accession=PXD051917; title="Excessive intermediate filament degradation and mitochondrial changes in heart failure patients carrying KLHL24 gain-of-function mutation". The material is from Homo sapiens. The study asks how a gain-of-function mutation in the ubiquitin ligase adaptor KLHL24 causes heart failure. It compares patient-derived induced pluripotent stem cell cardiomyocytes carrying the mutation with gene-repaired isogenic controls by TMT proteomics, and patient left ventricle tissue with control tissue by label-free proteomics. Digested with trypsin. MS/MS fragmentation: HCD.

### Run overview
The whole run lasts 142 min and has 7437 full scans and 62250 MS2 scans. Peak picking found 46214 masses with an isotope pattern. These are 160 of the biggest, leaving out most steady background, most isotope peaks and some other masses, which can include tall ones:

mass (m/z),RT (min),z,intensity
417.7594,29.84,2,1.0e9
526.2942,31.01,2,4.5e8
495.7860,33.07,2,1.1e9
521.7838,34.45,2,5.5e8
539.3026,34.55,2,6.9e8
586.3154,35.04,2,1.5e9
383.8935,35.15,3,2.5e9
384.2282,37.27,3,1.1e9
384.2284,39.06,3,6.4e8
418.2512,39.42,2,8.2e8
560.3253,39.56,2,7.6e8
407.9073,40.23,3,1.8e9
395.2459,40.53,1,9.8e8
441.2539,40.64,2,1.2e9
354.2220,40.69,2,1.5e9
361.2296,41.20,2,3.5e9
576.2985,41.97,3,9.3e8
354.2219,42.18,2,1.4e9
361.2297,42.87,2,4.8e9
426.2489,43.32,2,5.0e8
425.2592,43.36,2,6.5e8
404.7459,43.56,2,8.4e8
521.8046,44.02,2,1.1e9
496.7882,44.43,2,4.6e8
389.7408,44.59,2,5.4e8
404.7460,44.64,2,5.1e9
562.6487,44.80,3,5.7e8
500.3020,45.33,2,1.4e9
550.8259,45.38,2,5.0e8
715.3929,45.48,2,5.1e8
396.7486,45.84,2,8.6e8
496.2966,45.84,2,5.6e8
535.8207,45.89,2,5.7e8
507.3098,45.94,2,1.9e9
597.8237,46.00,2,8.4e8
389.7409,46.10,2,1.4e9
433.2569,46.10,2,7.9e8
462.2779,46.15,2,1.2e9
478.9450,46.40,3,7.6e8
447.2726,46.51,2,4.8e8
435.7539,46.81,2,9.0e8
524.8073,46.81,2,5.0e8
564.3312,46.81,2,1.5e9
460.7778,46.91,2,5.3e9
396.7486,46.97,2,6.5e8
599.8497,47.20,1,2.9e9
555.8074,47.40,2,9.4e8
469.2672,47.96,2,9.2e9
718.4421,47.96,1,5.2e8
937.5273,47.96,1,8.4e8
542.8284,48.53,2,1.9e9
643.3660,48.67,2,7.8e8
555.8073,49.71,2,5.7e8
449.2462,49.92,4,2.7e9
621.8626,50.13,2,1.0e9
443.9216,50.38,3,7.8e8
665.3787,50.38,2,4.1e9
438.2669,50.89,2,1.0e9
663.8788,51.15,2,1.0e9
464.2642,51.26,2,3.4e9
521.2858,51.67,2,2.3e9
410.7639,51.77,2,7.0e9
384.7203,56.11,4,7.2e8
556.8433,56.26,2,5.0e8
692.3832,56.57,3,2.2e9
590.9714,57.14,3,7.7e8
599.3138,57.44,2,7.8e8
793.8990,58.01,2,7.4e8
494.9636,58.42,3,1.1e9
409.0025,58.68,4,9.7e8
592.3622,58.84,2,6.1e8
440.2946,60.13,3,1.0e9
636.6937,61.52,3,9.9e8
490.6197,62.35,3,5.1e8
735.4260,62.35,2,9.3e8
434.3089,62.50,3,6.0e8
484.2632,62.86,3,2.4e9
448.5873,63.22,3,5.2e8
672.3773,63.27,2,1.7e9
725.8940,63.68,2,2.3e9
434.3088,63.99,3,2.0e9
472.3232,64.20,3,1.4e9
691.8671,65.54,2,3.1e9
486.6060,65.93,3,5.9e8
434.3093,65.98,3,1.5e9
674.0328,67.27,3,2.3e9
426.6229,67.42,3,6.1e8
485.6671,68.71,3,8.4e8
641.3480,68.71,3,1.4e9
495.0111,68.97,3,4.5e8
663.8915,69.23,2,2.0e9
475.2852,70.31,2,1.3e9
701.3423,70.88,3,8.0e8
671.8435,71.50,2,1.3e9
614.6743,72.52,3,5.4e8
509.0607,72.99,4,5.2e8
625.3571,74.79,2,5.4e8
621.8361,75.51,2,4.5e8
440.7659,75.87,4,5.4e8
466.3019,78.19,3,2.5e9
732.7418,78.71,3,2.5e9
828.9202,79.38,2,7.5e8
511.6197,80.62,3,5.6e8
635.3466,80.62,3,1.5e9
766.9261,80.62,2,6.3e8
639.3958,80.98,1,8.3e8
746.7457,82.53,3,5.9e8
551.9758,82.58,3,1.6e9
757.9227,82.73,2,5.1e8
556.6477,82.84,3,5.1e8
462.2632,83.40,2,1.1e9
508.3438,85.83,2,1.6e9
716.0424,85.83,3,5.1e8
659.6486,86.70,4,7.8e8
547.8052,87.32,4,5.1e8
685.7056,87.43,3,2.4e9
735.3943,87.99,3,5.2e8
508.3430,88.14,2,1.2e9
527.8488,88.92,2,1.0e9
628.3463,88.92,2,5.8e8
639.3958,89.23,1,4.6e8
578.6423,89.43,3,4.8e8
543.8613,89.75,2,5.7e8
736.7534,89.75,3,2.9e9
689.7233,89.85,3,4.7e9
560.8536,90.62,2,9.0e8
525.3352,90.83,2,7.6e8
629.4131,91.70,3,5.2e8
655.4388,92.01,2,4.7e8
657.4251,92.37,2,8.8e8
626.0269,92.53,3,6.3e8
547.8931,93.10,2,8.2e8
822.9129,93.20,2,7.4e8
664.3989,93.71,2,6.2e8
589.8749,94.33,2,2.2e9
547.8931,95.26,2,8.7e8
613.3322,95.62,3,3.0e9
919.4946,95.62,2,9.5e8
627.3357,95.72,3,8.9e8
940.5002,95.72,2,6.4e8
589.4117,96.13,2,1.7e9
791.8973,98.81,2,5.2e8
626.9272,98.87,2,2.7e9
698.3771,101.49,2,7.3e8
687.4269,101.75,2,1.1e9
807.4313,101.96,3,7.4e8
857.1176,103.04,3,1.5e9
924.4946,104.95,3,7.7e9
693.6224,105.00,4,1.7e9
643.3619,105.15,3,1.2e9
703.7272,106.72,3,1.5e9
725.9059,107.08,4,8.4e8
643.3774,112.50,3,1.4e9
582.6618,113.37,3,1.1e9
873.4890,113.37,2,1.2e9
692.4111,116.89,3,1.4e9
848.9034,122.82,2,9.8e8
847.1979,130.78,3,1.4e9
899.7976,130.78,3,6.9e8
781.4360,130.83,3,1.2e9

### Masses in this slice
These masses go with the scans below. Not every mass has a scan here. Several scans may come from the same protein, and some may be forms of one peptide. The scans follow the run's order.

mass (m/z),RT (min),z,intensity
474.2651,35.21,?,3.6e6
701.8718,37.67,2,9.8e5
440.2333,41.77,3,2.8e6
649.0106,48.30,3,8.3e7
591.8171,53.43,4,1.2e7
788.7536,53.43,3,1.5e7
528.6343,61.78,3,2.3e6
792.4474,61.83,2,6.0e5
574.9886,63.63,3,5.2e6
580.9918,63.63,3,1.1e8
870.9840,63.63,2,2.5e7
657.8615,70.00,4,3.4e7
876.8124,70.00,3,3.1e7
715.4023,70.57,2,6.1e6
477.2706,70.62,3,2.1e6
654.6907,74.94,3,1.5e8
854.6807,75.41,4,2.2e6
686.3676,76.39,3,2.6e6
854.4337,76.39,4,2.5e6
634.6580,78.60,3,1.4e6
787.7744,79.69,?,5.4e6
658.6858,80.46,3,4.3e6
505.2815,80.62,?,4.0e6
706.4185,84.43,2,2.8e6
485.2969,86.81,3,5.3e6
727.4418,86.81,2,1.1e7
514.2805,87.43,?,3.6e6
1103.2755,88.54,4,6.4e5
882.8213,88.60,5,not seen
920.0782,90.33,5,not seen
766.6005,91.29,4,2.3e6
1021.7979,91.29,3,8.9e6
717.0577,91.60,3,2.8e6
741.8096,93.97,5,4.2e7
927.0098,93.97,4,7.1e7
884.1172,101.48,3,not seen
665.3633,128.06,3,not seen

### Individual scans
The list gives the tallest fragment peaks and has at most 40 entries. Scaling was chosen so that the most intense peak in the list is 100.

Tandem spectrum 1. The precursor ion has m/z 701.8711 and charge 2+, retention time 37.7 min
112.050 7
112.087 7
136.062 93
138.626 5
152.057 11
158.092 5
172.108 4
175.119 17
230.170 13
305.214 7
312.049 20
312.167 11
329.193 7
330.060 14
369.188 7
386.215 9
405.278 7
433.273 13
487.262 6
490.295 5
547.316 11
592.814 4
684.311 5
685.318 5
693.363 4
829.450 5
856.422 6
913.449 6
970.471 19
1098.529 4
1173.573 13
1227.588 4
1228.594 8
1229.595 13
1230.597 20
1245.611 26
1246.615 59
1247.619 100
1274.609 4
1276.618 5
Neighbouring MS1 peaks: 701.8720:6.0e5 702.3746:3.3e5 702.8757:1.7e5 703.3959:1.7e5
Matches: {"(+304.21)-QGGPGQSTGPGR": "99%"}
What each peak is: imm. R-NH3 = 112.087; y1-NH3+ = 158.092; y1+ = 175.119; intact tag = 305.214; y3-NH3+ = 312.167; y3+ = 329.193; y4-NH3+ = 369.188; y4+ = 386.215; a1+ = 405.278; b1+ = 433.273; y5+ = 487.262; b2+ = 490.295; b3+ = 547.316; parent-NH3++ = 693.363; b6+ = 829.450; y9+ = 856.422; y10+ = 913.449; y11+ = 970.471

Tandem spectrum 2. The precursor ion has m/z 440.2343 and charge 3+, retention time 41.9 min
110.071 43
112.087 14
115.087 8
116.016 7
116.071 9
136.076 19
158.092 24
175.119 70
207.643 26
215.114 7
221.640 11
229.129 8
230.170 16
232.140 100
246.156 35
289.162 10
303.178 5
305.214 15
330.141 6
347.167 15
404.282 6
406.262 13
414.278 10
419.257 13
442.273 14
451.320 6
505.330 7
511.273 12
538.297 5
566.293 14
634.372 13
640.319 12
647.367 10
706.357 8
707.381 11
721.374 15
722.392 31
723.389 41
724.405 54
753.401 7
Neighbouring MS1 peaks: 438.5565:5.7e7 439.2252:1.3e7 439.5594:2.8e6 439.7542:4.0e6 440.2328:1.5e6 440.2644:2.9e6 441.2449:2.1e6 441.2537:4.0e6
Matches: {"(+304.21)-TC(+57.02)IEAHQR": "99%"}
What each peak is: imm. H = 110.071; imm. R-NH3 = 112.087; y1-NH3+ = 158.092; y1+ = 175.119; y2+ = 303.178; intact tag = 305.214; b1+ = 406.262; y4+ = 511.273; a2+ = 538.297; b2+ = 566.293; y5+ = 640.319; y6+ = 753.401

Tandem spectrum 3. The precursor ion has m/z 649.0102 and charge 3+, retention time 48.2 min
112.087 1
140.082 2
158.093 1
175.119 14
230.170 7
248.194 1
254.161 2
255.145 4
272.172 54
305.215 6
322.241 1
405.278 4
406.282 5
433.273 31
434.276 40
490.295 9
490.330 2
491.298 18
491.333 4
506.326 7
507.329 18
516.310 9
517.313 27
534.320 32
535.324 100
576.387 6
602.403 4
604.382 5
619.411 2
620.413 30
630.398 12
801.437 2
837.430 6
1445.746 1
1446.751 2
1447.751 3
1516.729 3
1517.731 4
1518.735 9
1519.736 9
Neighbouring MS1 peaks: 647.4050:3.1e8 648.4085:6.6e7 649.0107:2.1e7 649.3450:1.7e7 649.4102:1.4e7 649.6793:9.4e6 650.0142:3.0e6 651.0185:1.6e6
Matches: {"(+304.21)-AGATQSNIRPGGGSDPR": "50%", "(+304.21)-AGTAQSNIRPGGGSDPR": "10%"}
The order of two neighbouring residues is in doubt.
What each peak is (best match): imm. R-NH3 = 112.087; y1-NH3+ = 158.093; y1+ = 175.119; y2-H2O+ = 254.161; y2-NH3+ = 255.145; y2+ = 272.172; intact tag = 305.215; a2+ = 405.278; b2+ = 433.273; b15++ = 837.430

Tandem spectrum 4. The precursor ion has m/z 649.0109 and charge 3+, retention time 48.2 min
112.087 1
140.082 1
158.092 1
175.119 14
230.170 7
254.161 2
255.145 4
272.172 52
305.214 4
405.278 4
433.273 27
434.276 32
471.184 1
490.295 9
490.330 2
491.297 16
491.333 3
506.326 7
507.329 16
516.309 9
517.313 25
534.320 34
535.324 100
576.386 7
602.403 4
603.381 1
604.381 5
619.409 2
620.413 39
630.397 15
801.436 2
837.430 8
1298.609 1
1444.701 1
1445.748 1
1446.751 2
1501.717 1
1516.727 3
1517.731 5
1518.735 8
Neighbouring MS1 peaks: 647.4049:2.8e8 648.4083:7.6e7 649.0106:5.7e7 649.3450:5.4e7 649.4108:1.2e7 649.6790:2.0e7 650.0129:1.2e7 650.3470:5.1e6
Matches: {"(+304.21)-AGATQSNIRPGGGSDPR": "50%", "(+304.21)-AGTAQSNIRPGGGSDPR": "10%"}
The order of two neighbouring residues is in doubt.
What each peak is (best match): imm. R-NH3 = 112.087; y1-NH3+ = 158.092; y1+ = 175.119; y2-H2O+ = 254.161; y2-NH3+ = 255.145; y2+ = 272.172; intact tag = 305.214; a2+ = 405.278; b2+ = 433.273; internal-PGGGSD = 471.184; b15++ = 837.430

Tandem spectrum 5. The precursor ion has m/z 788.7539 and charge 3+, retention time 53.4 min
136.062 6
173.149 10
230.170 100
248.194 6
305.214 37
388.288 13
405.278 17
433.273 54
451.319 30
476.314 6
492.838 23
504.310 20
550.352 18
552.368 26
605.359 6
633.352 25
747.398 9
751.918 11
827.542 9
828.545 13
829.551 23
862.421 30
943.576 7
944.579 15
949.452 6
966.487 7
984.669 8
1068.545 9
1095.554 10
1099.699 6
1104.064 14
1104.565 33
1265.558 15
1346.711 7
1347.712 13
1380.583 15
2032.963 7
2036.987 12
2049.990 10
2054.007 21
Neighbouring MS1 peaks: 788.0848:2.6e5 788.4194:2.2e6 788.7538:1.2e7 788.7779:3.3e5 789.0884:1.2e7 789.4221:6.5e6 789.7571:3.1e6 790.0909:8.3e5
Matches: {"(+304.21)-QAENDSSNDDK(+304.21)TK(+304.21)": "99%"}
What each peak is: intact tag = 305.214; a1+ = 405.278; b1+ = 433.273; y1+ = 451.319; a2+ = 476.314; y3++ = 492.838; b2+ = 504.310; y4++ = 550.352; y2+ = 552.368; a3+ = 605.359; b3+ = 633.352; b4+ = 747.398; y8++ = 751.918; b5+ = 862.421; b6+ = 949.452; y12++ = 966.487; y3+ = 984.669; y4+ = 1099.699; b9+ = 1265.558; b10+ = 1380.583

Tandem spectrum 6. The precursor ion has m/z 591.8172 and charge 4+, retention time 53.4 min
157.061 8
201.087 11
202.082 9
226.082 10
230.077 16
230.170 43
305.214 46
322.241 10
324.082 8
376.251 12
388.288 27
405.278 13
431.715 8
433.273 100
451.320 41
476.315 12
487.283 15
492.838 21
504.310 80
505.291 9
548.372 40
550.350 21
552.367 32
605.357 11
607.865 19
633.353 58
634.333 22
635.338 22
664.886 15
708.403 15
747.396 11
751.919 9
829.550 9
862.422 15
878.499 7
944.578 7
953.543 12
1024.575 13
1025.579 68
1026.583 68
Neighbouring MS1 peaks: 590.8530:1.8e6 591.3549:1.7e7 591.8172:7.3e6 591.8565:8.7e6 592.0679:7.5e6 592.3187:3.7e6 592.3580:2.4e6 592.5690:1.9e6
Same neutral mass as scan 5, at another charge and at about the same time. The peaks in common include that scan's b3+, b4+, b5+, y1+, y2+, y3++, y4++ and y8++.
Matches: {"(+304.21)-QAENDSSNDDK(+304.21)TK(+304.21)": "99%"}
What each peak is: internal-AE = 201.087; internal-SN = 202.082; internal-ND = 230.077; intact tag = 305.214; a1+ = 405.278; b1+ = 433.273; y1+ = 451.320; a2+ = 476.315; b2-NH3+ = 487.283; y3++ = 492.838; b2+ = 504.310; y4++ = 550.350; y2+ = 552.367; a3+ = 605.357; y5++ = 607.865; b3+ = 633.353; y6++ = 664.886; y7++ = 708.403; b4+ = 747.396; y8++ = 751.919; b5+ = 862.422

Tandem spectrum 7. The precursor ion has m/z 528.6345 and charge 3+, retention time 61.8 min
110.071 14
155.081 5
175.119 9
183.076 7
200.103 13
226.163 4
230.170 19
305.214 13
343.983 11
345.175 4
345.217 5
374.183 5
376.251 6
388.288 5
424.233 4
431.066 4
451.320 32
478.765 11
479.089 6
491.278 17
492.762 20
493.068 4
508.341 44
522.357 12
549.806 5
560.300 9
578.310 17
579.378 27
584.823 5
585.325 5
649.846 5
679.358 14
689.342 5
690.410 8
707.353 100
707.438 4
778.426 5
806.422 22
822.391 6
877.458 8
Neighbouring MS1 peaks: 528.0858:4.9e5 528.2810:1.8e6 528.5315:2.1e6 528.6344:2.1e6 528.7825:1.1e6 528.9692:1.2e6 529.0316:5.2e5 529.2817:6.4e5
Matches: {"(+304.21)-ADSEVAQAGK(+304.21)": "99%"}
What each peak is: internal-AQ = 200.103; y1++ = 226.163; intact tag = 305.214; b1+ = 376.251; y1+ = 451.320; b2+ = 491.278; y2+ = 508.341; b3-H2O+ = 560.300; b3+ = 578.310; y3+ = 579.378; a4+ = 679.358; b4-H2O+ = 689.342; y4-NH3+ = 690.410; b4+ = 707.353; y4+ = 707.438; a5+ = 778.426; b5+ = 806.422; b6+ = 877.458

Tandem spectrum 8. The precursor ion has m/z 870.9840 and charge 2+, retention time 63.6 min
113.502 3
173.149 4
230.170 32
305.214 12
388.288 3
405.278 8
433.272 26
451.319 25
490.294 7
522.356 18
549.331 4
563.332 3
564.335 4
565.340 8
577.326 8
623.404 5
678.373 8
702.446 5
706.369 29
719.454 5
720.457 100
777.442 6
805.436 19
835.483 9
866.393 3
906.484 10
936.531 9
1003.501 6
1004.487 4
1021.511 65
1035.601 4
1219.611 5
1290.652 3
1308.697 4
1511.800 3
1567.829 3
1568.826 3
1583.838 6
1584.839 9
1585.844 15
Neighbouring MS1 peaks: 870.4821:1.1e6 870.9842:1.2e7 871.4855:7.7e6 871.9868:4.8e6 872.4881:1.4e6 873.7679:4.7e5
Matches: {"(+304.21)-QGSEVTDPTAK(+304.21)": "99%"}
What each peak is: intact tag = 305.214; a1+ = 405.278; b1+ = 433.272; y1+ = 451.319; b2+ = 490.294; y2+ = 522.356; a3+ = 549.331; b3+ = 577.326; y3+ = 623.404; a4+ = 678.373; y4-H2O+ = 702.446; b4+ = 706.369; y4+ = 720.457; a5+ = 777.442; b5+ = 805.436; y5+ = 835.483; b6+ = 906.484; y6+ = 936.531; b7-H2O+ = 1003.501; b7-NH3+ = 1004.487; b7+ = 1021.511; y7+ = 1035.601; b9+ = 1219.611; b10+ = 1290.652; y10+ = 1308.697

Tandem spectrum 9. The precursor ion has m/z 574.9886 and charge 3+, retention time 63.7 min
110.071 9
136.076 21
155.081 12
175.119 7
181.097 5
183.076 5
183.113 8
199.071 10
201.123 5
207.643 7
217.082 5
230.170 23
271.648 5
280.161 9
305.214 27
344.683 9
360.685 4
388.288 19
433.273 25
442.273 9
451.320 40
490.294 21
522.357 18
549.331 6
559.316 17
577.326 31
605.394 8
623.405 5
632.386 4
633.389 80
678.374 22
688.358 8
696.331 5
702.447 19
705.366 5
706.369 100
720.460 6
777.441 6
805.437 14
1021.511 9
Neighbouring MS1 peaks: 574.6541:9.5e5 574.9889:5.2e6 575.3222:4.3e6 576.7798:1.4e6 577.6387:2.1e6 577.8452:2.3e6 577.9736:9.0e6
Matches: {"(+304.21)-QGSEVTDPT(-18.01)AK(+304.21)": "45%", "(+304.21)-QGSEVT(-18.01)DPTAK(+304.21)": "25%", "(+304.21)-QGSEVTD(-18.01)PTAK(+304.21)": "15%"}
Positional isomers that this scan does not fully resolve.
What each peak is (best match): internal-T(-18.01)A = 155.081; internal-PT(-18.01) = 181.097; internal-VT-H2O = 183.113; internal-SE-H2O = 199.071; internal-VT = 201.123; internal-SE = 217.082; intact tag = 305.214; b1+ = 433.273; y1+ = 451.320; b2+ = 490.294; y2+ = 522.357; a3+ = 549.331; b3-H2O+ = 559.316; b3+ = 577.326; y3+ = 605.394; a4+ = 678.374; b4-H2O+ = 688.358; y4+ = 702.447; b4+ = 706.369; a5+ = 777.441; b5+ = 805.437; b7+ = 1021.511

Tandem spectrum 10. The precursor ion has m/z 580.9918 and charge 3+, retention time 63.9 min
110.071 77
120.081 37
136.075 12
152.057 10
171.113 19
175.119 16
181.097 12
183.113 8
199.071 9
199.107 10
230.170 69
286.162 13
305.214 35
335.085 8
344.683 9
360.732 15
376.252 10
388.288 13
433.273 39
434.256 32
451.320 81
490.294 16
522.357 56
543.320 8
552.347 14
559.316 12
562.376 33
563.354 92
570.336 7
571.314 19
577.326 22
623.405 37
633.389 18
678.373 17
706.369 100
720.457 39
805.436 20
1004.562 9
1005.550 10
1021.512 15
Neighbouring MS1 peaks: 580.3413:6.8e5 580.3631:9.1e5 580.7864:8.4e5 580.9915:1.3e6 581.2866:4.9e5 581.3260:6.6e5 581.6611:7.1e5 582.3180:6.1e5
The same neutral mass as scan 8, at another charge and at about the same time. Recurring here: that scan's b3+, b4+, b5+, b7+, y1+, y2+, y3+ and y4+.
Matches: {"(+304.21)-QGSEVTDPTAK(+304.21)": "99%"}
What each peak is: internal-PT-CO = 171.113; internal-PT-H2O = 181.097; internal-PT = 199.107; intact tag = 305.214; y4++ = 360.732; b1+ = 433.273; y1+ = 451.320; b2+ = 490.294; y2+ = 522.357; b3-H2O+ = 559.316; b3+ = 577.326; y3+ = 623.405; a4+ = 678.373; b4+ = 706.369; y4+ = 720.457; b5+ = 805.436; b7+ = 1021.512

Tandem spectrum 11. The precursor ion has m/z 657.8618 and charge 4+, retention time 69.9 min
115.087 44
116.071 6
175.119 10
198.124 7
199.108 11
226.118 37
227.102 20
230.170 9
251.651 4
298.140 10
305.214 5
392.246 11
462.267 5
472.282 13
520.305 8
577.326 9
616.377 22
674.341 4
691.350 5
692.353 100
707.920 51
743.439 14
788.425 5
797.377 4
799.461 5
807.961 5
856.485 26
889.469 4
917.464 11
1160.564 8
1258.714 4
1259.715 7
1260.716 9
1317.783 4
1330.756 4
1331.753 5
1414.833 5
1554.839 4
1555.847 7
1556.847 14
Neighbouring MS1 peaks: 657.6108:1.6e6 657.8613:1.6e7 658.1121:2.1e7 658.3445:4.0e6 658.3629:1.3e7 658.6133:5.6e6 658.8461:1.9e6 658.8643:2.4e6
Matches: {"(+304.21)-SQGDPQPEAPPK(+304.21)GDVQTIR": "99%"}
What each peak is: y1+ = 175.119; internal-PQ-CO = 198.124; internal-PE-CO = 199.108; internal-PQ = 226.118; internal-PE = 227.102; internal-PEA = 298.140; intact tag = 305.214; b1+ = 392.246; y10+++ = 472.282; b2+ = 520.305; b3+ = 577.326; y5+ = 616.377; b4-H2O+ = 674.341; b4+ = 692.353; y10++ = 707.920; y11++ = 743.439; y7+ = 788.425; internal-PPK(+304.21)GD = 799.461; y12++ = 807.961; y13++ = 856.485; a6+ = 889.469; b6+ = 917.464; y9+ = 1317.783; y10+ = 1414.833

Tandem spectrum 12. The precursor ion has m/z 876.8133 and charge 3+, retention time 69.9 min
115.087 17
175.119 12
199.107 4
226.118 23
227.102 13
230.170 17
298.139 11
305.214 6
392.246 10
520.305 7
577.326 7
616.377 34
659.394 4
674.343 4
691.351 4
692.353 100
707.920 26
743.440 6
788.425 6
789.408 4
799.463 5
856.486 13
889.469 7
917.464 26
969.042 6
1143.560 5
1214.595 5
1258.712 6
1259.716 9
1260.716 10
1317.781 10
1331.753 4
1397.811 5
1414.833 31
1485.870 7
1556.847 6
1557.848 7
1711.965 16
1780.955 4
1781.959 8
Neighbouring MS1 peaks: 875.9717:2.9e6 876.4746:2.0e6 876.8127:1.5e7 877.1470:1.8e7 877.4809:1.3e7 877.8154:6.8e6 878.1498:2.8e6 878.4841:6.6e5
Same neutral mass as scan 11, in a different charge state and at about the same time. The peaks in common include scan 11's y1+, y5+, y7+, y9+, y10+, y10++, y11++ and y13++.
Matches: {"(+304.21)-SQGDPQPEAPPK(+304.21)GDVQTIR": "99%"}
What each peak is: y1+ = 175.119; internal-PE-CO = 199.107; internal-PQ = 226.118; internal-PE = 227.102; internal-PEA = 298.139; intact tag = 305.214; b1+ = 392.246; b2+ = 520.305; b3+ = 577.326; y5+ = 616.377; y9++ = 659.394; b4-H2O+ = 674.343; b4+ = 692.353; y10++ = 707.920; y11++ = 743.440; y7+ = 788.425; b5+ = 789.408; internal-PPK(+304.21)GD = 799.463; y13++ = 856.486; a6+ = 889.469; b6+ = 917.464; y15++ = 969.042; b8+ = 1143.560; b9+ = 1214.595; y9+ = 1317.781; y10-NH3+ = 1397.811; y10+ = 1414.833; y11+ = 1485.870; y13+ = 1711.965

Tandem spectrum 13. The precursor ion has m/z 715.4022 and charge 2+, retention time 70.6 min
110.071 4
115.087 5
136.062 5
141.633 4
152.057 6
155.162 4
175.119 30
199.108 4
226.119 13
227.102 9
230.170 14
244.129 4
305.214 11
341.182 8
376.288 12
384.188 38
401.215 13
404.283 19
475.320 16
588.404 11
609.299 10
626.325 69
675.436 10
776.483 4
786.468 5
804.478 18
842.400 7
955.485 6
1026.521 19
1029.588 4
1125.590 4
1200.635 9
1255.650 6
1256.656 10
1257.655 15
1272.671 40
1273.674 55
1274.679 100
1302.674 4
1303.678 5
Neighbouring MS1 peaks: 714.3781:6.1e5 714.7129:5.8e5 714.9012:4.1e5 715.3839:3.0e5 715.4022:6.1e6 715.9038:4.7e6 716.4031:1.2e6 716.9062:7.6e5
Matches: {"(+304.21)-VALSEPQPER": "99%"}
What each peak is: y1+ = 175.119; internal-EP-CO = 199.108; internal-PQ = 226.119; internal-EP = 227.102; intact tag = 305.214; a1+ = 376.288; y3-NH3+ = 384.188; y3+ = 401.215; b1+ = 404.283; b2+ = 475.320; b3+ = 588.404; y5-NH3+ = 609.299; y5+ = 626.325; b4+ = 675.436; a5+ = 776.483; b5-H2O+ = 786.468; b5+ = 804.478; y7+ = 842.400; y8+ = 955.485; y9+ = 1026.521; b7+ = 1029.588

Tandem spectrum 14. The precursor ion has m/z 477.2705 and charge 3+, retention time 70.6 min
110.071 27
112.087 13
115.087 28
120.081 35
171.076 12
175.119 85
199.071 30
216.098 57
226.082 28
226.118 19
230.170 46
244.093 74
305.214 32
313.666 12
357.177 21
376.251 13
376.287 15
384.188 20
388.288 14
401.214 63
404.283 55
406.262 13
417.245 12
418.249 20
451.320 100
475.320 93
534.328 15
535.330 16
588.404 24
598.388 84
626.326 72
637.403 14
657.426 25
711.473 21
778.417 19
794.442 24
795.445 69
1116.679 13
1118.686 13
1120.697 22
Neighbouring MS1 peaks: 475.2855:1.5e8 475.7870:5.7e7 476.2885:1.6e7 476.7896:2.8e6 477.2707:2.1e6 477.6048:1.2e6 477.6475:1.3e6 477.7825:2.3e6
The same neutral mass as scan 13, at another charge and at about the same time. The peaks in common include scan 13's b1+, b2+, b3+, y1+, y3+ and y5+.
Matches: {"(+304.21)-VALSEPQPER": "99%"}
What each peak is: imm. R-NH3 = 112.087; y1+ = 175.119; intact tag = 305.214; y5++ = 313.666; a1+ = 376.287; y3-NH3+ = 384.188; y3+ = 401.214; b1+ = 404.283; b2+ = 475.320; b3+ = 588.404; y5+ = 626.326; b4-H2O+ = 657.426

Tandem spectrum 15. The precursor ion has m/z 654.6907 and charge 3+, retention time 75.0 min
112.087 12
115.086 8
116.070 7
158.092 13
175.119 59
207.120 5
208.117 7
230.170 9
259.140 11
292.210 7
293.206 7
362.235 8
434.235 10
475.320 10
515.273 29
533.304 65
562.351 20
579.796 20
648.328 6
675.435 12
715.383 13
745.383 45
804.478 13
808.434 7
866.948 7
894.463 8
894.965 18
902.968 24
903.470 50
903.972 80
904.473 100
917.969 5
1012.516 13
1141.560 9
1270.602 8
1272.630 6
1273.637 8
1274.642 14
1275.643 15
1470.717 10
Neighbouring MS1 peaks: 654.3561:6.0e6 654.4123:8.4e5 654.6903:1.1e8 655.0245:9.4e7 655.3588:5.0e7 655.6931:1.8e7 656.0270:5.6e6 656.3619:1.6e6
Matches: {"(+304.21)-GISLEEGARPDVSATR": "99%"}
What each peak is: imm. R-NH3 = 112.087; y1-NH3+ = 158.092; y1+ = 175.119; y2-NH3+ = 259.140; b1+ = 362.235; y4+ = 434.235; b2+ = 475.320; y10++ = 515.273; y5+ = 533.304; b3+ = 562.351; y11++ = 579.796; y6+ = 648.328; b4+ = 675.435; b11++ = 715.383; y7+ = 745.383; b5+ = 804.478; b13++ = 808.434; y10-NH3+ = 1012.516; y11-NH3+ = 1141.560; y12-NH3+ = 1270.602; y14-NH3+ = 1470.717

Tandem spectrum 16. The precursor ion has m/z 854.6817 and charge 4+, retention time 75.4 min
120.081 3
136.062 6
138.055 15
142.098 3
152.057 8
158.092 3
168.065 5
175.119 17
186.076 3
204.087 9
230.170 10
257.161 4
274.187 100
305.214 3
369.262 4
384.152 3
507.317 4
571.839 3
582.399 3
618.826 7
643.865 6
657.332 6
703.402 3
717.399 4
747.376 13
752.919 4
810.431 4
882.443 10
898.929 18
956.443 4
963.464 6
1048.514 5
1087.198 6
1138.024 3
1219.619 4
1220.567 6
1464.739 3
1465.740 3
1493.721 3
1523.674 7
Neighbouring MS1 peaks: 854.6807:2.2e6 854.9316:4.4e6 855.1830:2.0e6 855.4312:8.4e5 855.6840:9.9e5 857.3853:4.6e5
Matches: {"(+304.21)-K(+304.21)FEEGSFAN(+0.98)STDQEPTRPQPGGGDVR": "99%"}
What each peak is: imm. F = 120.081; y1-NH3+ = 158.092; y1+ = 175.119; y2-NH3+ = 257.161; y2+ = 274.187; intact tag = 305.214; b1++ = 369.262; internal-PGGGD = 384.152; b3++ = 507.317; b4++ = 571.839; y12++ = 618.826; b6++ = 643.865; y7+ = 657.332; b7++ = 717.399; y14++ = 747.376; b8++ = 752.919; b9++ = 810.431; y9+ = 882.443; y17++ = 898.929; y18++ = 956.443; y12-NH3+ = 1219.619

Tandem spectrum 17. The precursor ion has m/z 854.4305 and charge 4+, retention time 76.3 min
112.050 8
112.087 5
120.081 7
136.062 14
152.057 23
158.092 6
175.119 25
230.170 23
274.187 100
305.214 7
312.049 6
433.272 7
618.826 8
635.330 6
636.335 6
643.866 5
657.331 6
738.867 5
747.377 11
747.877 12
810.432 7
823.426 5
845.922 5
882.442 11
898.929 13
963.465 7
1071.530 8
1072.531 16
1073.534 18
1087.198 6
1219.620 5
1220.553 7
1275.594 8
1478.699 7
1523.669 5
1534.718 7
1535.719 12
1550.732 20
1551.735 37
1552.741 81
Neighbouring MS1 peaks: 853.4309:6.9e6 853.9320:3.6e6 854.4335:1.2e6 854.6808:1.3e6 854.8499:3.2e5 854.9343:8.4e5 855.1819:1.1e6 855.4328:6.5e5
Against scan 16, the neutral mass is about 1.00 Da lighter. The peaks in common include that scan's b6++, y1+, y2+, y7+, y9+, y12++, y14++ and y17++.
Matches: {"(+304.21)-K(+304.21)FEEGSFANSTDQEPTRPQPGGGDVR": "90%"}
What each peak is: imm. R-NH3 = 112.087; imm. F = 120.081; y1-NH3+ = 158.092; y1+ = 175.119; y2+ = 274.187; intact tag = 305.214; y12++ = 618.826; b6++ = 643.866; y7+ = 657.331; y14-NH3++ = 738.867; y14++ = 747.377; y14++ isotope = 747.877; y9+ = 882.442; y17++ = 898.929; y12-NH3+ = 1219.620

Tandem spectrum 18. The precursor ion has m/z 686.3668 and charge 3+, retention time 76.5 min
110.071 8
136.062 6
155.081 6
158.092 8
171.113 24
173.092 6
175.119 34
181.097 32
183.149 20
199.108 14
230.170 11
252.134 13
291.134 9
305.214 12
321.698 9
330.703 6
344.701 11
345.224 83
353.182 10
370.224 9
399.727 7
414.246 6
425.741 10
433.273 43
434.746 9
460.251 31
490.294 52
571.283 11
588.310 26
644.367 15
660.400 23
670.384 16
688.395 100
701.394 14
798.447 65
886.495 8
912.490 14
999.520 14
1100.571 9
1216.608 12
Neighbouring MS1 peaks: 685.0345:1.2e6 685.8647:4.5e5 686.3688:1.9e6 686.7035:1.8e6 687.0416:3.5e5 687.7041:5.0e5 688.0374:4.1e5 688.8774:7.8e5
Matches: {"(+304.21)-QGPTPTATSNPIQDGLR": "99%"}
What each peak is: internal-GP = 155.081; y1-NH3+ = 158.092; internal-GL = 171.113; internal-TA = 173.092; y1+ = 175.119; internal-PT-H2O = 181.097; internal-PT = 199.108; intact tag = 305.214; y3+ = 345.224; internal-GPTP = 353.182; y7++ = 399.727; b1+ = 433.273; y4+ = 460.251; b2+ = 490.294; y5-NH3+ = 571.283; y5+ = 588.310; a4+ = 660.400; b4-H2O+ = 670.384; b4+ = 688.395; y6+ = 701.394; y7+ = 798.447; b6+ = 886.495; y8+ = 912.490; y9+ = 999.520; y10+ = 1100.571

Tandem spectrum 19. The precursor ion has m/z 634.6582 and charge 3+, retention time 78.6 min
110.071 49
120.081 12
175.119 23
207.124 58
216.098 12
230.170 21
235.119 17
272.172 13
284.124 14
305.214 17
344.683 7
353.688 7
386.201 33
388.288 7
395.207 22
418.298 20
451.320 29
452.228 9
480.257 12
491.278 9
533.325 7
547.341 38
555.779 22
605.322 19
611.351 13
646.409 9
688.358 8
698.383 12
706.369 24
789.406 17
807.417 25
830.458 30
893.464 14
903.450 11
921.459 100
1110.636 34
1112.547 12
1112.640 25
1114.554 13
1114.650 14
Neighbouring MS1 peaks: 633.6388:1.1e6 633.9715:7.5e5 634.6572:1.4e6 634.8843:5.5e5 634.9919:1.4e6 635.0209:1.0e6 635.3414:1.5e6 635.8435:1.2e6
Matches: {"(+304.21)-IEPADMNESC(+57.02)K(+304.21)": "99%"}
What each peak is: intact tag = 305.214; b1+ = 418.298; y1+ = 451.320; b2+ = 547.341; y2+ = 611.351; y3+ = 698.383; b5+ = 830.458

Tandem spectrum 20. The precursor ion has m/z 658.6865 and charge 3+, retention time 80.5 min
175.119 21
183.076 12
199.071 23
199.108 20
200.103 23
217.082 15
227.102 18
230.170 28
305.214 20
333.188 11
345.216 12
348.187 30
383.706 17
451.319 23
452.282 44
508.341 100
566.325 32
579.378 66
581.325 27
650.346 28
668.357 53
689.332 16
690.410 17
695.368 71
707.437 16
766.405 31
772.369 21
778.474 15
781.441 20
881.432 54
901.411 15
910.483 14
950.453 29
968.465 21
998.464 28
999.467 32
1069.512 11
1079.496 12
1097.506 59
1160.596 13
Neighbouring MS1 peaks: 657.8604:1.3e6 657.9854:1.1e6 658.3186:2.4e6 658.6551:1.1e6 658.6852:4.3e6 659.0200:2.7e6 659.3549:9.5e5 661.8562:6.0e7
Relative to scan 7, this peptide measures about 390.16 Da heavier. Shared peaks include scan 7's y1+, y2+, y3+ and y4+. Moved by the same mass: scan 7's b1+ to 766.405 (b4+ here), b2+ to 881.432 (b5+ here), b3+ to 968.465 (b6+ here), b4+ to 1097.506 (b7+ here).
Matches: {"(+304.21)-FNEADSEVAQAGK(+304.21)": "99%"}
What each peak is: internal-SE-H2O = 199.071; internal-AQ = 200.103; internal-SE = 217.082; intact tag = 305.214; y1+ = 451.319; b1+ = 452.282; y2+ = 508.341; b2+ = 566.325; y3+ = 579.378; y4-NH3+ = 690.410; b3+ = 695.368; y4+ = 707.437; b4+ = 766.405; y5+ = 778.474; b5+ = 881.432; b6-H2O+ = 950.453; b6+ = 968.465; a7+ = 1069.512; b7-H2O+ = 1079.496; b7+ = 1097.506
Likely interfering peptide: (+304.21)-FESLEPEM(+15.99)NNQASR (3+, m/z 657.98): y1+ = 175.119; y3+ = 333.188; b2+ = 581.325; b3+ = 668.357; y6+ = 689.332; b4+ = 781.441; b5+ = 910.483

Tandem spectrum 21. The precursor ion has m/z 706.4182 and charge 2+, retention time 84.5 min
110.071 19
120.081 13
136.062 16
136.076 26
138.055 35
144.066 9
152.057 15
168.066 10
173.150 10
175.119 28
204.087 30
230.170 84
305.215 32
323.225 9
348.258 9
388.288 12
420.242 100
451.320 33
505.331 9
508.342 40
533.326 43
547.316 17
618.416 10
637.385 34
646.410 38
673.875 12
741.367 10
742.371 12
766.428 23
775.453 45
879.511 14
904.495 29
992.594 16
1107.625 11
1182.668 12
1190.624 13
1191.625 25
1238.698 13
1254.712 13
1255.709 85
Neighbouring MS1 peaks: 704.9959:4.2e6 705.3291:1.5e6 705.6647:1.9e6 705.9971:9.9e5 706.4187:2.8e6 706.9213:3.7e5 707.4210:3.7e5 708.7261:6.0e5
Matches: {"(+304.21)-DLLEEGK(+304.21)": "99%"}
What each peak is: intact tag = 305.215; b1+ = 420.242; y1+ = 451.320; a2+ = 505.331; y2+ = 508.342; b2+ = 533.326; a3+ = 618.416; y3+ = 637.385; b3+ = 646.410; y4+ = 766.428; b4+ = 775.453; y5+ = 879.511; b5+ = 904.495; y6+ = 992.594

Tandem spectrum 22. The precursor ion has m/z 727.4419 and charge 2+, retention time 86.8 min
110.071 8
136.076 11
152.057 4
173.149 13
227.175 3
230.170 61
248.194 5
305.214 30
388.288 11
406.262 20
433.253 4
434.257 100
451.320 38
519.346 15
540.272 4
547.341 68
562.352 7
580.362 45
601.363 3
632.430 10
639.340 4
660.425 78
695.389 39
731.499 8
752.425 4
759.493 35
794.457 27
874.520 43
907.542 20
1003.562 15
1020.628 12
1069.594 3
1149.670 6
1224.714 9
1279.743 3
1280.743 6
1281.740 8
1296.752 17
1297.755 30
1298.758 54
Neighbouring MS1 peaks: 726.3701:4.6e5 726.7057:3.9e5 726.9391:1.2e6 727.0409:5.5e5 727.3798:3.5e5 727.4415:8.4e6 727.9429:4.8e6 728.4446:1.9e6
Matches: {"(+304.21)-EILVDEK(+304.21)": "99%"}
What each peak is: internal-IL = 227.175; intact tag = 305.214; a1+ = 406.262; b1+ = 434.257; y1+ = 451.320; a2+ = 519.346; b2+ = 547.341; y2-H2O+ = 562.352; y2+ = 580.362; a3+ = 632.430; b3+ = 660.425; y3+ = 695.389; a4+ = 731.499; b4+ = 759.493; y4+ = 794.457; b5+ = 874.520; y5+ = 907.542; b6+ = 1003.562; y6+ = 1020.628

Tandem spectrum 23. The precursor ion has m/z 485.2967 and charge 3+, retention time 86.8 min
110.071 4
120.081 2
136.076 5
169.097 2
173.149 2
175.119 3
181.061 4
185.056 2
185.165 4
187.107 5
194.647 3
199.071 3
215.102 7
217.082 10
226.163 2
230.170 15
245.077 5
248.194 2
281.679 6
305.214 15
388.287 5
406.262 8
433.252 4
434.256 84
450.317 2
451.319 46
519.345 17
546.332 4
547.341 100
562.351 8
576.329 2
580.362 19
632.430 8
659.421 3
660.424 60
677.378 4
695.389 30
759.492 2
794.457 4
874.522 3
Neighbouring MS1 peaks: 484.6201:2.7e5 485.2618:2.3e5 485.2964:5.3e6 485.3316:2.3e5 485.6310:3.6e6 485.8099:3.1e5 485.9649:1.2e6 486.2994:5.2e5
The same neutral mass as scan 22, in a different charge state and at about the same time. The peaks in common include scan 22's b2+, b3+, b4+, b5+, y1+, y2+, y3+ and y4+.
Matches: {"(+304.21)-EILVDEK(+304.21)": "98%"}
What each peak is: internal-VD-CO = 187.107; internal-VD = 215.102; internal-DE-CO = 217.082; y1++ = 226.163; internal-DE = 245.077; y2-H2O++ = 281.679; intact tag = 305.214; a1+ = 406.262; b1+ = 434.256; y1+ = 451.319; a2+ = 519.345; b2+ = 547.341; y2-H2O+ = 562.351; y2+ = 580.362; a3+ = 632.430; b3+ = 660.424; y3-H2O+ = 677.378; y3+ = 695.389; b4+ = 759.492; y4+ = 794.457; b5+ = 874.522

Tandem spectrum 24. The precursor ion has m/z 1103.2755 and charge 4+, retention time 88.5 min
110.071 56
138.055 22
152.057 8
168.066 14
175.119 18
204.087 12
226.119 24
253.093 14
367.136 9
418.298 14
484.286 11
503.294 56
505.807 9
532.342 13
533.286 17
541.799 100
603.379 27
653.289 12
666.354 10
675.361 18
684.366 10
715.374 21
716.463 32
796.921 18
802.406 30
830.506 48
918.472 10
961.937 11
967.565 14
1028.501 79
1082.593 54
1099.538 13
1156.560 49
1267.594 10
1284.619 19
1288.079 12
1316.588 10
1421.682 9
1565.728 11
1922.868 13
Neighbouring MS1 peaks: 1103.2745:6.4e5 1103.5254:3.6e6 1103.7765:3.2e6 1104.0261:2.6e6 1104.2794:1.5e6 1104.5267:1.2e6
Matches: {"(+304.21)-LNALNHDPTSPQWGPGPSGEQPMEGSHQGAPESPDSLQR": "99%"}
What each peak is: imm. H = 110.071; y1+ = 175.119; internal-PQ = 226.119; internal-HD = 253.093; internal-NHD = 367.136; b1+ = 418.298; b6++ = 484.286; y4+ = 503.294; b2+ = 532.342; b7-NH3++ = 533.286; b7++ = 541.799; b3+ = 603.379; b10-H2O++ = 675.361; b10++ = 684.366; y6+ = 715.374; b4+ = 716.463; b12++ = 796.921; y7+ = 802.406; b5+ = 830.506; b14++ = 918.472; y18++ = 961.937; b6+ = 967.565; y9+ = 1028.501; b7+ = 1082.593; y10+ = 1099.538; y11+ = 1156.560; y12-NH3+ = 1267.594; y12+ = 1284.619; y25++ = 1288.079; y26++ = 1316.588; y13+ = 1421.682; y15+ = 1565.728; y18+ = 1922.868

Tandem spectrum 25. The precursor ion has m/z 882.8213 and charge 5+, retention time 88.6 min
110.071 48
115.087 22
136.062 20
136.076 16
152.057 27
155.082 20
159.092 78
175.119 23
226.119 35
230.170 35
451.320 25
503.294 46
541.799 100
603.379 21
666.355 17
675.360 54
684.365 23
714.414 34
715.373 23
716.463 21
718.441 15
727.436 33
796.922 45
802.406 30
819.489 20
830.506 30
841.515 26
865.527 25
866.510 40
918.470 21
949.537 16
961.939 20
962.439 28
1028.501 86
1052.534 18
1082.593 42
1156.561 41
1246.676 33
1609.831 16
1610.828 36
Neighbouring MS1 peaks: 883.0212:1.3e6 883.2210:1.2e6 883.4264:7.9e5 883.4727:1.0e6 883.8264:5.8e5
The same neutral mass as scan 24, at another charge and at about the same time. Recurring here: scan 24's b14++, y1+, y4+, y6+, y7+, y9+, y11+ and y18++.
Matches: {"(+304.21)-LNALNHDPTSPQWGPGPSGEQPMEGSHQGAPESPDSLQR": "90%"}
What each peak is: imm. H = 110.071; internal-GP = 155.082; imm. W = 159.092; y1+ = 175.119; internal-PQ = 226.119; y4+ = 503.294; b7++ = 541.799; b3+ = 603.379; b10-H2O++ = 675.360; b10++ = 684.365; y6+ = 715.373; b4+ = 716.463; b12++ = 796.922; y7+ = 802.406; b5+ = 830.506; b14++ = 918.470; y18++ = 961.939; y18++ isotope = 962.439; y9+ = 1028.501; b7+ = 1082.593; y11+ = 1156.561

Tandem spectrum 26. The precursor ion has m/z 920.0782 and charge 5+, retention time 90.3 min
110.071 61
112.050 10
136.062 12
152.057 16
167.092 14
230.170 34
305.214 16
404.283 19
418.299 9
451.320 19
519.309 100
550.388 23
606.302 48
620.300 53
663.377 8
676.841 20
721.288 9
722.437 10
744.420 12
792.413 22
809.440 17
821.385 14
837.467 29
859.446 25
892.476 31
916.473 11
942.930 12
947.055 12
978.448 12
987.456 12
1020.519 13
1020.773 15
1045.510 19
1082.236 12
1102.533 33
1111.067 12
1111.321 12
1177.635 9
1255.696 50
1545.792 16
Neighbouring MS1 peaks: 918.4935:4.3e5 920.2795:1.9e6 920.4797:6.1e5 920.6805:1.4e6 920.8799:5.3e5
Matches: {"(+304.21)-VDPQDGEGHLSSDSSSALPFSQSAPQRDELK(+304.21)GDVK(+304.21)": "90%"}
What each peak is: imm. H = 110.071; intact tag = 305.214; b1+ = 404.283; y1+ = 451.320; b2+ = 519.309; y2+ = 550.388; b9++ = 620.300; b10++ = 676.841; y4+ = 722.437; b4+ = 744.420; b13++ = 821.385; y17+++ = 837.467; b5+ = 859.446; b6+ = 916.473; b16-H2O++ = 942.930; y11++ = 947.055; b17-H2O++ = 978.448; b17++ = 987.456; b7+ = 1045.510; y25+++ = 1082.236; b8+ = 1102.533; y17++ = 1255.696

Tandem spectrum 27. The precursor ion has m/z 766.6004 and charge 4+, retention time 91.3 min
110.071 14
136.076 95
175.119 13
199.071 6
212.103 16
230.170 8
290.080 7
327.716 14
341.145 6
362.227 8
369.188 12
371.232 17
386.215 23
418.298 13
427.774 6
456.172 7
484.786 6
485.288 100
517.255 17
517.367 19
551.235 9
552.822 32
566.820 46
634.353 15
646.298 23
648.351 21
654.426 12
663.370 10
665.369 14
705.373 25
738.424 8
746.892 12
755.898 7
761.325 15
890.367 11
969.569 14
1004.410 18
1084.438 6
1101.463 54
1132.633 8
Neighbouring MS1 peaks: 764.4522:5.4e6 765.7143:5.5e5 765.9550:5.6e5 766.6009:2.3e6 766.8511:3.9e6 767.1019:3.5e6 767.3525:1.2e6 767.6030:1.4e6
Matches: {"(+304.21)-IVHSLDYYNTC(+57.02)EYPNEDEMPNR": "99%"}
What each peak is: imm. H = 110.071; imm. Y = 136.076; y1+ = 175.119; internal-PN = 212.103; internal-C(+57.02)E = 290.080; b3++ = 327.716; internal-PNE = 341.145; b4-H2O++ = 362.227; y3-NH3+ = 369.188; b4++ = 371.232; y3+ = 386.215; b1+ = 418.298; b5++ = 427.774; internal-PNED = 456.172; b6++ = 485.288; y4+ = 517.255; b2+ = 517.367; y9++ = 551.235; b7++ = 566.820; y5+ = 646.298; b8++ = 648.351; b3+ = 654.426; b9++ = 705.373; b10-H2O++ = 746.892; b10++ = 755.898; y6+ = 761.325; y7+ = 890.367; b6+ = 969.569; y8+ = 1004.410; y9-NH3+ = 1084.438; y9+ = 1101.463; b7+ = 1132.633

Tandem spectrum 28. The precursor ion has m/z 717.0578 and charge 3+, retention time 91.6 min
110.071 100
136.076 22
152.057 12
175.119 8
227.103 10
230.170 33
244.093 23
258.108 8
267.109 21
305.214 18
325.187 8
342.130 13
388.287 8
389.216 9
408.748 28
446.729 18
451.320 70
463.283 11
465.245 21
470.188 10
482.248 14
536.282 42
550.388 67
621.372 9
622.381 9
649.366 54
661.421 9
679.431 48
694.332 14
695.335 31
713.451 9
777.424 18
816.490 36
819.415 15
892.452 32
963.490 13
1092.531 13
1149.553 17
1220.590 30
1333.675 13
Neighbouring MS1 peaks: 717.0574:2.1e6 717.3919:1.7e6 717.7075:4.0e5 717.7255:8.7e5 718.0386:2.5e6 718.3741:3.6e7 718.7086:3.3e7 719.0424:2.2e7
Matches: {"(+304.21)-C(+57.02)AIQDAEGAIHEVK(+304.21)": "99%"}
What each peak is: imm. H = 110.071; internal-QD = 244.093; internal-AEG = 258.108; internal-HE = 267.109; intact tag = 305.214; y4++ = 408.748; y1+ = 451.320; b1+ = 465.245; b2+ = 536.282; y2+ = 550.388; a3+ = 621.372; b3+ = 649.366; y3-H2O+ = 661.421; y3+ = 679.431; b4+ = 777.424; y4+ = 816.490; b5+ = 892.452; b6+ = 963.490; b7+ = 1092.531; b8+ = 1149.553; b9+ = 1220.590; b10+ = 1333.675

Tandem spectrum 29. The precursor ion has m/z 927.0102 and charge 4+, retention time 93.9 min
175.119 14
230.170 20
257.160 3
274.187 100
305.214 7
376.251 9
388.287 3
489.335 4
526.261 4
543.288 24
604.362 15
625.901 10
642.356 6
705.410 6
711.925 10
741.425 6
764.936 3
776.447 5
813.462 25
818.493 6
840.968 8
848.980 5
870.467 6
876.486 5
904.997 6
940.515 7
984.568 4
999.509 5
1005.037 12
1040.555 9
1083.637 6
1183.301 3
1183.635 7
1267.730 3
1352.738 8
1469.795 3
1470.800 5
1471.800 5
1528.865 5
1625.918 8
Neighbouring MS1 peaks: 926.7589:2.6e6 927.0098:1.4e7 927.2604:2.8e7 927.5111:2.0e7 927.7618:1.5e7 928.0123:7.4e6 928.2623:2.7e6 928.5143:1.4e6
Matches: {"(+304.21)-ALDTLK(+304.21)GDEEAGAEAPPK(+304.21)EEVVPGDVR": "99%"}
What each peak is: y1+ = 175.119; y2-NH3+ = 257.160; y2+ = 274.187; intact tag = 305.214; b1+ = 376.251; b2+ = 489.335; y5-NH3+ = 526.261; y5+ = 543.288; b3+ = 604.362; b6++ = 625.901; y6+ = 642.356; b4+ = 705.410; b8++ = 711.925; y7+ = 741.425; y11++ = 764.936; b9++ = 776.447; y12++ = 813.462; b5+ = 818.493; b10++ = 840.968; y13++ = 848.980; y8+ = 870.467; b11++ = 876.486; b12++ = 904.997; b13++ = 940.515; internal-PPK(+304.21)EEV = 984.568; y9+ = 999.509; b14++ = 1005.037; b15++ = 1040.555; y11+ = 1528.865; y12+ = 1625.918

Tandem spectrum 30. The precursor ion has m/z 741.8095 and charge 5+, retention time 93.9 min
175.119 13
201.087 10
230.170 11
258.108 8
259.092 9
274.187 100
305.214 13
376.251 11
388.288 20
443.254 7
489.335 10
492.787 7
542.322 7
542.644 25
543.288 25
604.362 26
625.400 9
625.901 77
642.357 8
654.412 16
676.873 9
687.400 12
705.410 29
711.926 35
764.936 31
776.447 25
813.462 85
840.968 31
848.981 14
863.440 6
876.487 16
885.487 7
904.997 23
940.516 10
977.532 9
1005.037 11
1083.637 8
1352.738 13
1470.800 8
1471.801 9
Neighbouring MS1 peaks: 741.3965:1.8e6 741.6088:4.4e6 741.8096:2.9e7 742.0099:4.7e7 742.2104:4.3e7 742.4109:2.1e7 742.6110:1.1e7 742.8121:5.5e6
The same neutral mass as scan 29, at another charge and at about the same time. Recurring here: scan 29's b14++, y1+, y2+, y5+, y6+, y11++, y12++ and y13++.
Matches: {"(+304.21)-ALDTLK(+304.21)GDEEAGAEAPPK(+304.21)EEVVPGDVR": "99%"}
What each peak is: y1+ = 175.119; internal-EA = 201.087; internal-EAG = 258.108; internal-EE = 259.092; y2+ = 274.187; intact tag = 305.214; b1+ = 376.251; b2+ = 489.335; y12+++ = 542.644; y5+ = 543.288; b3+ = 604.362; b6++ = 625.901; y6+ = 642.357; b7++ = 654.412; b4-H2O+ = 687.400; b4+ = 705.410; b8++ = 711.926; y11++ = 764.936; b9++ = 776.447; y12++ = 813.462; b10++ = 840.968; y13++ = 848.981; b11++ = 876.487; b12++ = 904.997; b13++ = 940.516; y16++ = 977.532; b14++ = 1005.037

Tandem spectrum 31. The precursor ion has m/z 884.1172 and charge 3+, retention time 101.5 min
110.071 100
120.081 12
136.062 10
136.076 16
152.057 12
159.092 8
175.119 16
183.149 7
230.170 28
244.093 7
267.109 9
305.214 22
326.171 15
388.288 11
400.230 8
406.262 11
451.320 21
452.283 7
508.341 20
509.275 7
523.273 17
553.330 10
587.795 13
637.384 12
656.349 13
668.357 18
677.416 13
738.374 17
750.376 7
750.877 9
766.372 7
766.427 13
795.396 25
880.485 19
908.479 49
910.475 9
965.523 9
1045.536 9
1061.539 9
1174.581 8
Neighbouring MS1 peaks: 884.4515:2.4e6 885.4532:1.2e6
Matches: {"(+304.21)-FGNDGLHEPLDWAQEEGK(+304.21)": "99%"}
What each peak is: imm. H = 110.071; imm. F = 120.081; imm. W = 159.092; internal-HE = 267.109; intact tag = 305.214; internal-PLD = 326.171; y1+ = 451.320; b1+ = 452.283; y2+ = 508.341; b7++ = 523.273; b8++ = 587.795; y3+ = 637.384; b4+ = 738.374; b11++ = 750.376; b11++ isotope = 750.877; y4+ = 766.427; b5+ = 795.396; a6+ = 880.485; b6+ = 908.479; y6+ = 965.523; b7+ = 1045.536; b8+ = 1174.581

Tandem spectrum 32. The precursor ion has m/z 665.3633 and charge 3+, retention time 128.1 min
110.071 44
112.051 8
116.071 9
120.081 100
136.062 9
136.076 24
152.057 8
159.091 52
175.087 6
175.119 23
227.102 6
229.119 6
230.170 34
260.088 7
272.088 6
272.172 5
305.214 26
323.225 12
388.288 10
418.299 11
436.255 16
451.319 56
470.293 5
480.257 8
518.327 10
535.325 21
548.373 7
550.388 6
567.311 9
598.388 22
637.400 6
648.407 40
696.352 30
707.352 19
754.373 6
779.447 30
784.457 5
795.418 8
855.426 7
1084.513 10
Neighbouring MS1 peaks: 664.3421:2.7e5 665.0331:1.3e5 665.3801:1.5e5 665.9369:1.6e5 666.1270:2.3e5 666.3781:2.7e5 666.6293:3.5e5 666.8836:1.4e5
Matches: {"(+304.21)-MVLMWTSGDAFK(+304.21)": "99%"}
What each peak is: imm. F = 120.081; imm. W = 159.091; internal-SGD = 260.088; intact tag = 305.214; b1+ = 436.255; y1+ = 451.319; b2+ = 535.325; y2+ = 598.388; b3+ = 648.407; b4+ = 779.447; y4+ = 784.457

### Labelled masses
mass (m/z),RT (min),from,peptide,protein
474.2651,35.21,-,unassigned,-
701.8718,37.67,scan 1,(+304.21)-QGGPGQSTGPGR,XIRP1
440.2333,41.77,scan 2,(+304.21)-TC(+57.02)IEAHQR,TRIM33 (or a close relative)
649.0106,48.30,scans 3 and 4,(+304.21)-AGATQSNIRPGGGSDPR (uncertain),"XIRP1, if the peptide is right"
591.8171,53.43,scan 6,(+304.21)-QAENDSSNDDK(+304.21)TK(+304.21),SRRT
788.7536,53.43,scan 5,(+304.21)-QAENDSSNDDK(+304.21)TK(+304.21),SRRT
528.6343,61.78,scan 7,(+304.21)-ADSEVAQAGK(+304.21),TRIM33 (or a close relative)
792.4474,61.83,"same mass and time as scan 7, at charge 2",(+304.21)-ADSEVAQAGK(+304.21),TRIM33 (or a close relative)
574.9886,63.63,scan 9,(+304.21)-QGSEVTDPT(-18.01)AK(+304.21) (site uncertain),XIRP1
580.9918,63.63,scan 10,(+304.21)-QGSEVTDPTAK(+304.21),XIRP1
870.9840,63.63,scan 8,(+304.21)-QGSEVTDPTAK(+304.21),XIRP1
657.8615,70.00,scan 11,(+304.21)-SQGDPQPEAPPK(+304.21)GDVQTIR,XIRP1
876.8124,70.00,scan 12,(+304.21)-SQGDPQPEAPPK(+304.21)GDVQTIR,XIRP1
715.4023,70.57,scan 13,(+304.21)-VALSEPQPER,SRRT
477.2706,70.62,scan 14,(+304.21)-VALSEPQPER,SRRT
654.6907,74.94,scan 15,(+304.21)-GISLEEGARPDVSATR,XIRP1
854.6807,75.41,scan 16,(+304.21)-K(+304.21)FEEGSFAN(+0.98)STDQEPTRPQPGGGDVR,XIRP1
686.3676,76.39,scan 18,(+304.21)-QGPTPTATSNPIQDGLR,XIRP1
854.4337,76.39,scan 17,(+304.21)-K(+304.21)FEEGSFANSTDQEPTRPQPGGGDVR,XIRP1
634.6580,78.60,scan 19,(+304.21)-IEPADMNESC(+57.02)K(+304.21),TRIM33 (or a close relative)
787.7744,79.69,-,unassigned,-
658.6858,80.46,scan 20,(+304.21)-FNEADSEVAQAGK(+304.21),TRIM33
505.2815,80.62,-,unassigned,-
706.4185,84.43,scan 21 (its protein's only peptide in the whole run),(+304.21)-DLLEEGK(+304.21),MX1 (rests on one peptide)
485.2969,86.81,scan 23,(+304.21)-EILVDEK(+304.21),XIRP1
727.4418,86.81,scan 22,(+304.21)-EILVDEK(+304.21),XIRP1
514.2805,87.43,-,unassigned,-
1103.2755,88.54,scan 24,(+304.21)-LNALNHDPTSPQWGPGPSGEQPMEGSHQGAPESPDSLQR,XIRP1
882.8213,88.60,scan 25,(+304.21)-LNALNHDPTSPQWGPGPSGEQPMEGSHQGAPESPDSLQR,XIRP1
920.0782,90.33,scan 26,(+304.21)-VDPQDGEGHLSSDSSSALPFSQSAPQRDELK(+304.21)GDVK(+304.21),XIRP1
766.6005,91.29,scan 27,(+304.21)-IVHSLDYYNTC(+57.02)EYPNEDEMPNR,SRRT
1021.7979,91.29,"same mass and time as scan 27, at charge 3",(+304.21)-IVHSLDYYNTC(+57.02)EYPNEDEMPNR,SRRT
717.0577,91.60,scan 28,(+304.21)-C(+57.02)AIQDAEGAIHEVK(+304.21),XIRP1
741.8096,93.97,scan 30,(+304.21)-ALDTLK(+304.21)GDEEAGAEAPPK(+304.21)EEVVPGDVR,XIRP1
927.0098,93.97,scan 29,(+304.21)-ALDTLK(+304.21)GDEEAGAEAPPK(+304.21)EEVVPGDVR,XIRP1
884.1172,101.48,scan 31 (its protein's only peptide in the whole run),(+304.21)-FGNDGLHEPLDWAQEEGK(+304.21),PUS1 (rests on one peptide)
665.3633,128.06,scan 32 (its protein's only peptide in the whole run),(+304.21)-MVLMWTSGDAFK(+304.21),SLC66A2 (rests on one peptide)

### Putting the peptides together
- Scans 1, 8, 9, 10, 11, 12, 15, 16, 17, 18, 22, 23, 24, 25, 26, 28, 29 and 30: 11 peptides of Xin actin-binding repeat-containing protein 1 (XIRP1, Q702N8). These scans cover residues 129-154, 241-254, 293-308, 321-327, 353-379, 405-439, 577-595, 610-620, 1078-1094, 1182-1193 and 1428-1466 of its 1843 residues. Scans 3 and 4 may belong here too.
- Scans 2, 7, 19 and 20: 4 peptides of Isoform Beta of E3 ubiquitin-protein ligase TRIM33 (TRIM33, Q9UPN9-2). These scans cover residues 240-247, 840-850 and 1038-1050 of its 1110 residues. 3 of the peptides could also come from a close relative.
- Scans 5, 6, 13, 14 and 27: 3 peptides of Serrate RNA effector molecule homolog (SRRT, Q9BXP5). These scans cover residues 314-326, 450-459 and 618-639 of its 876 residues.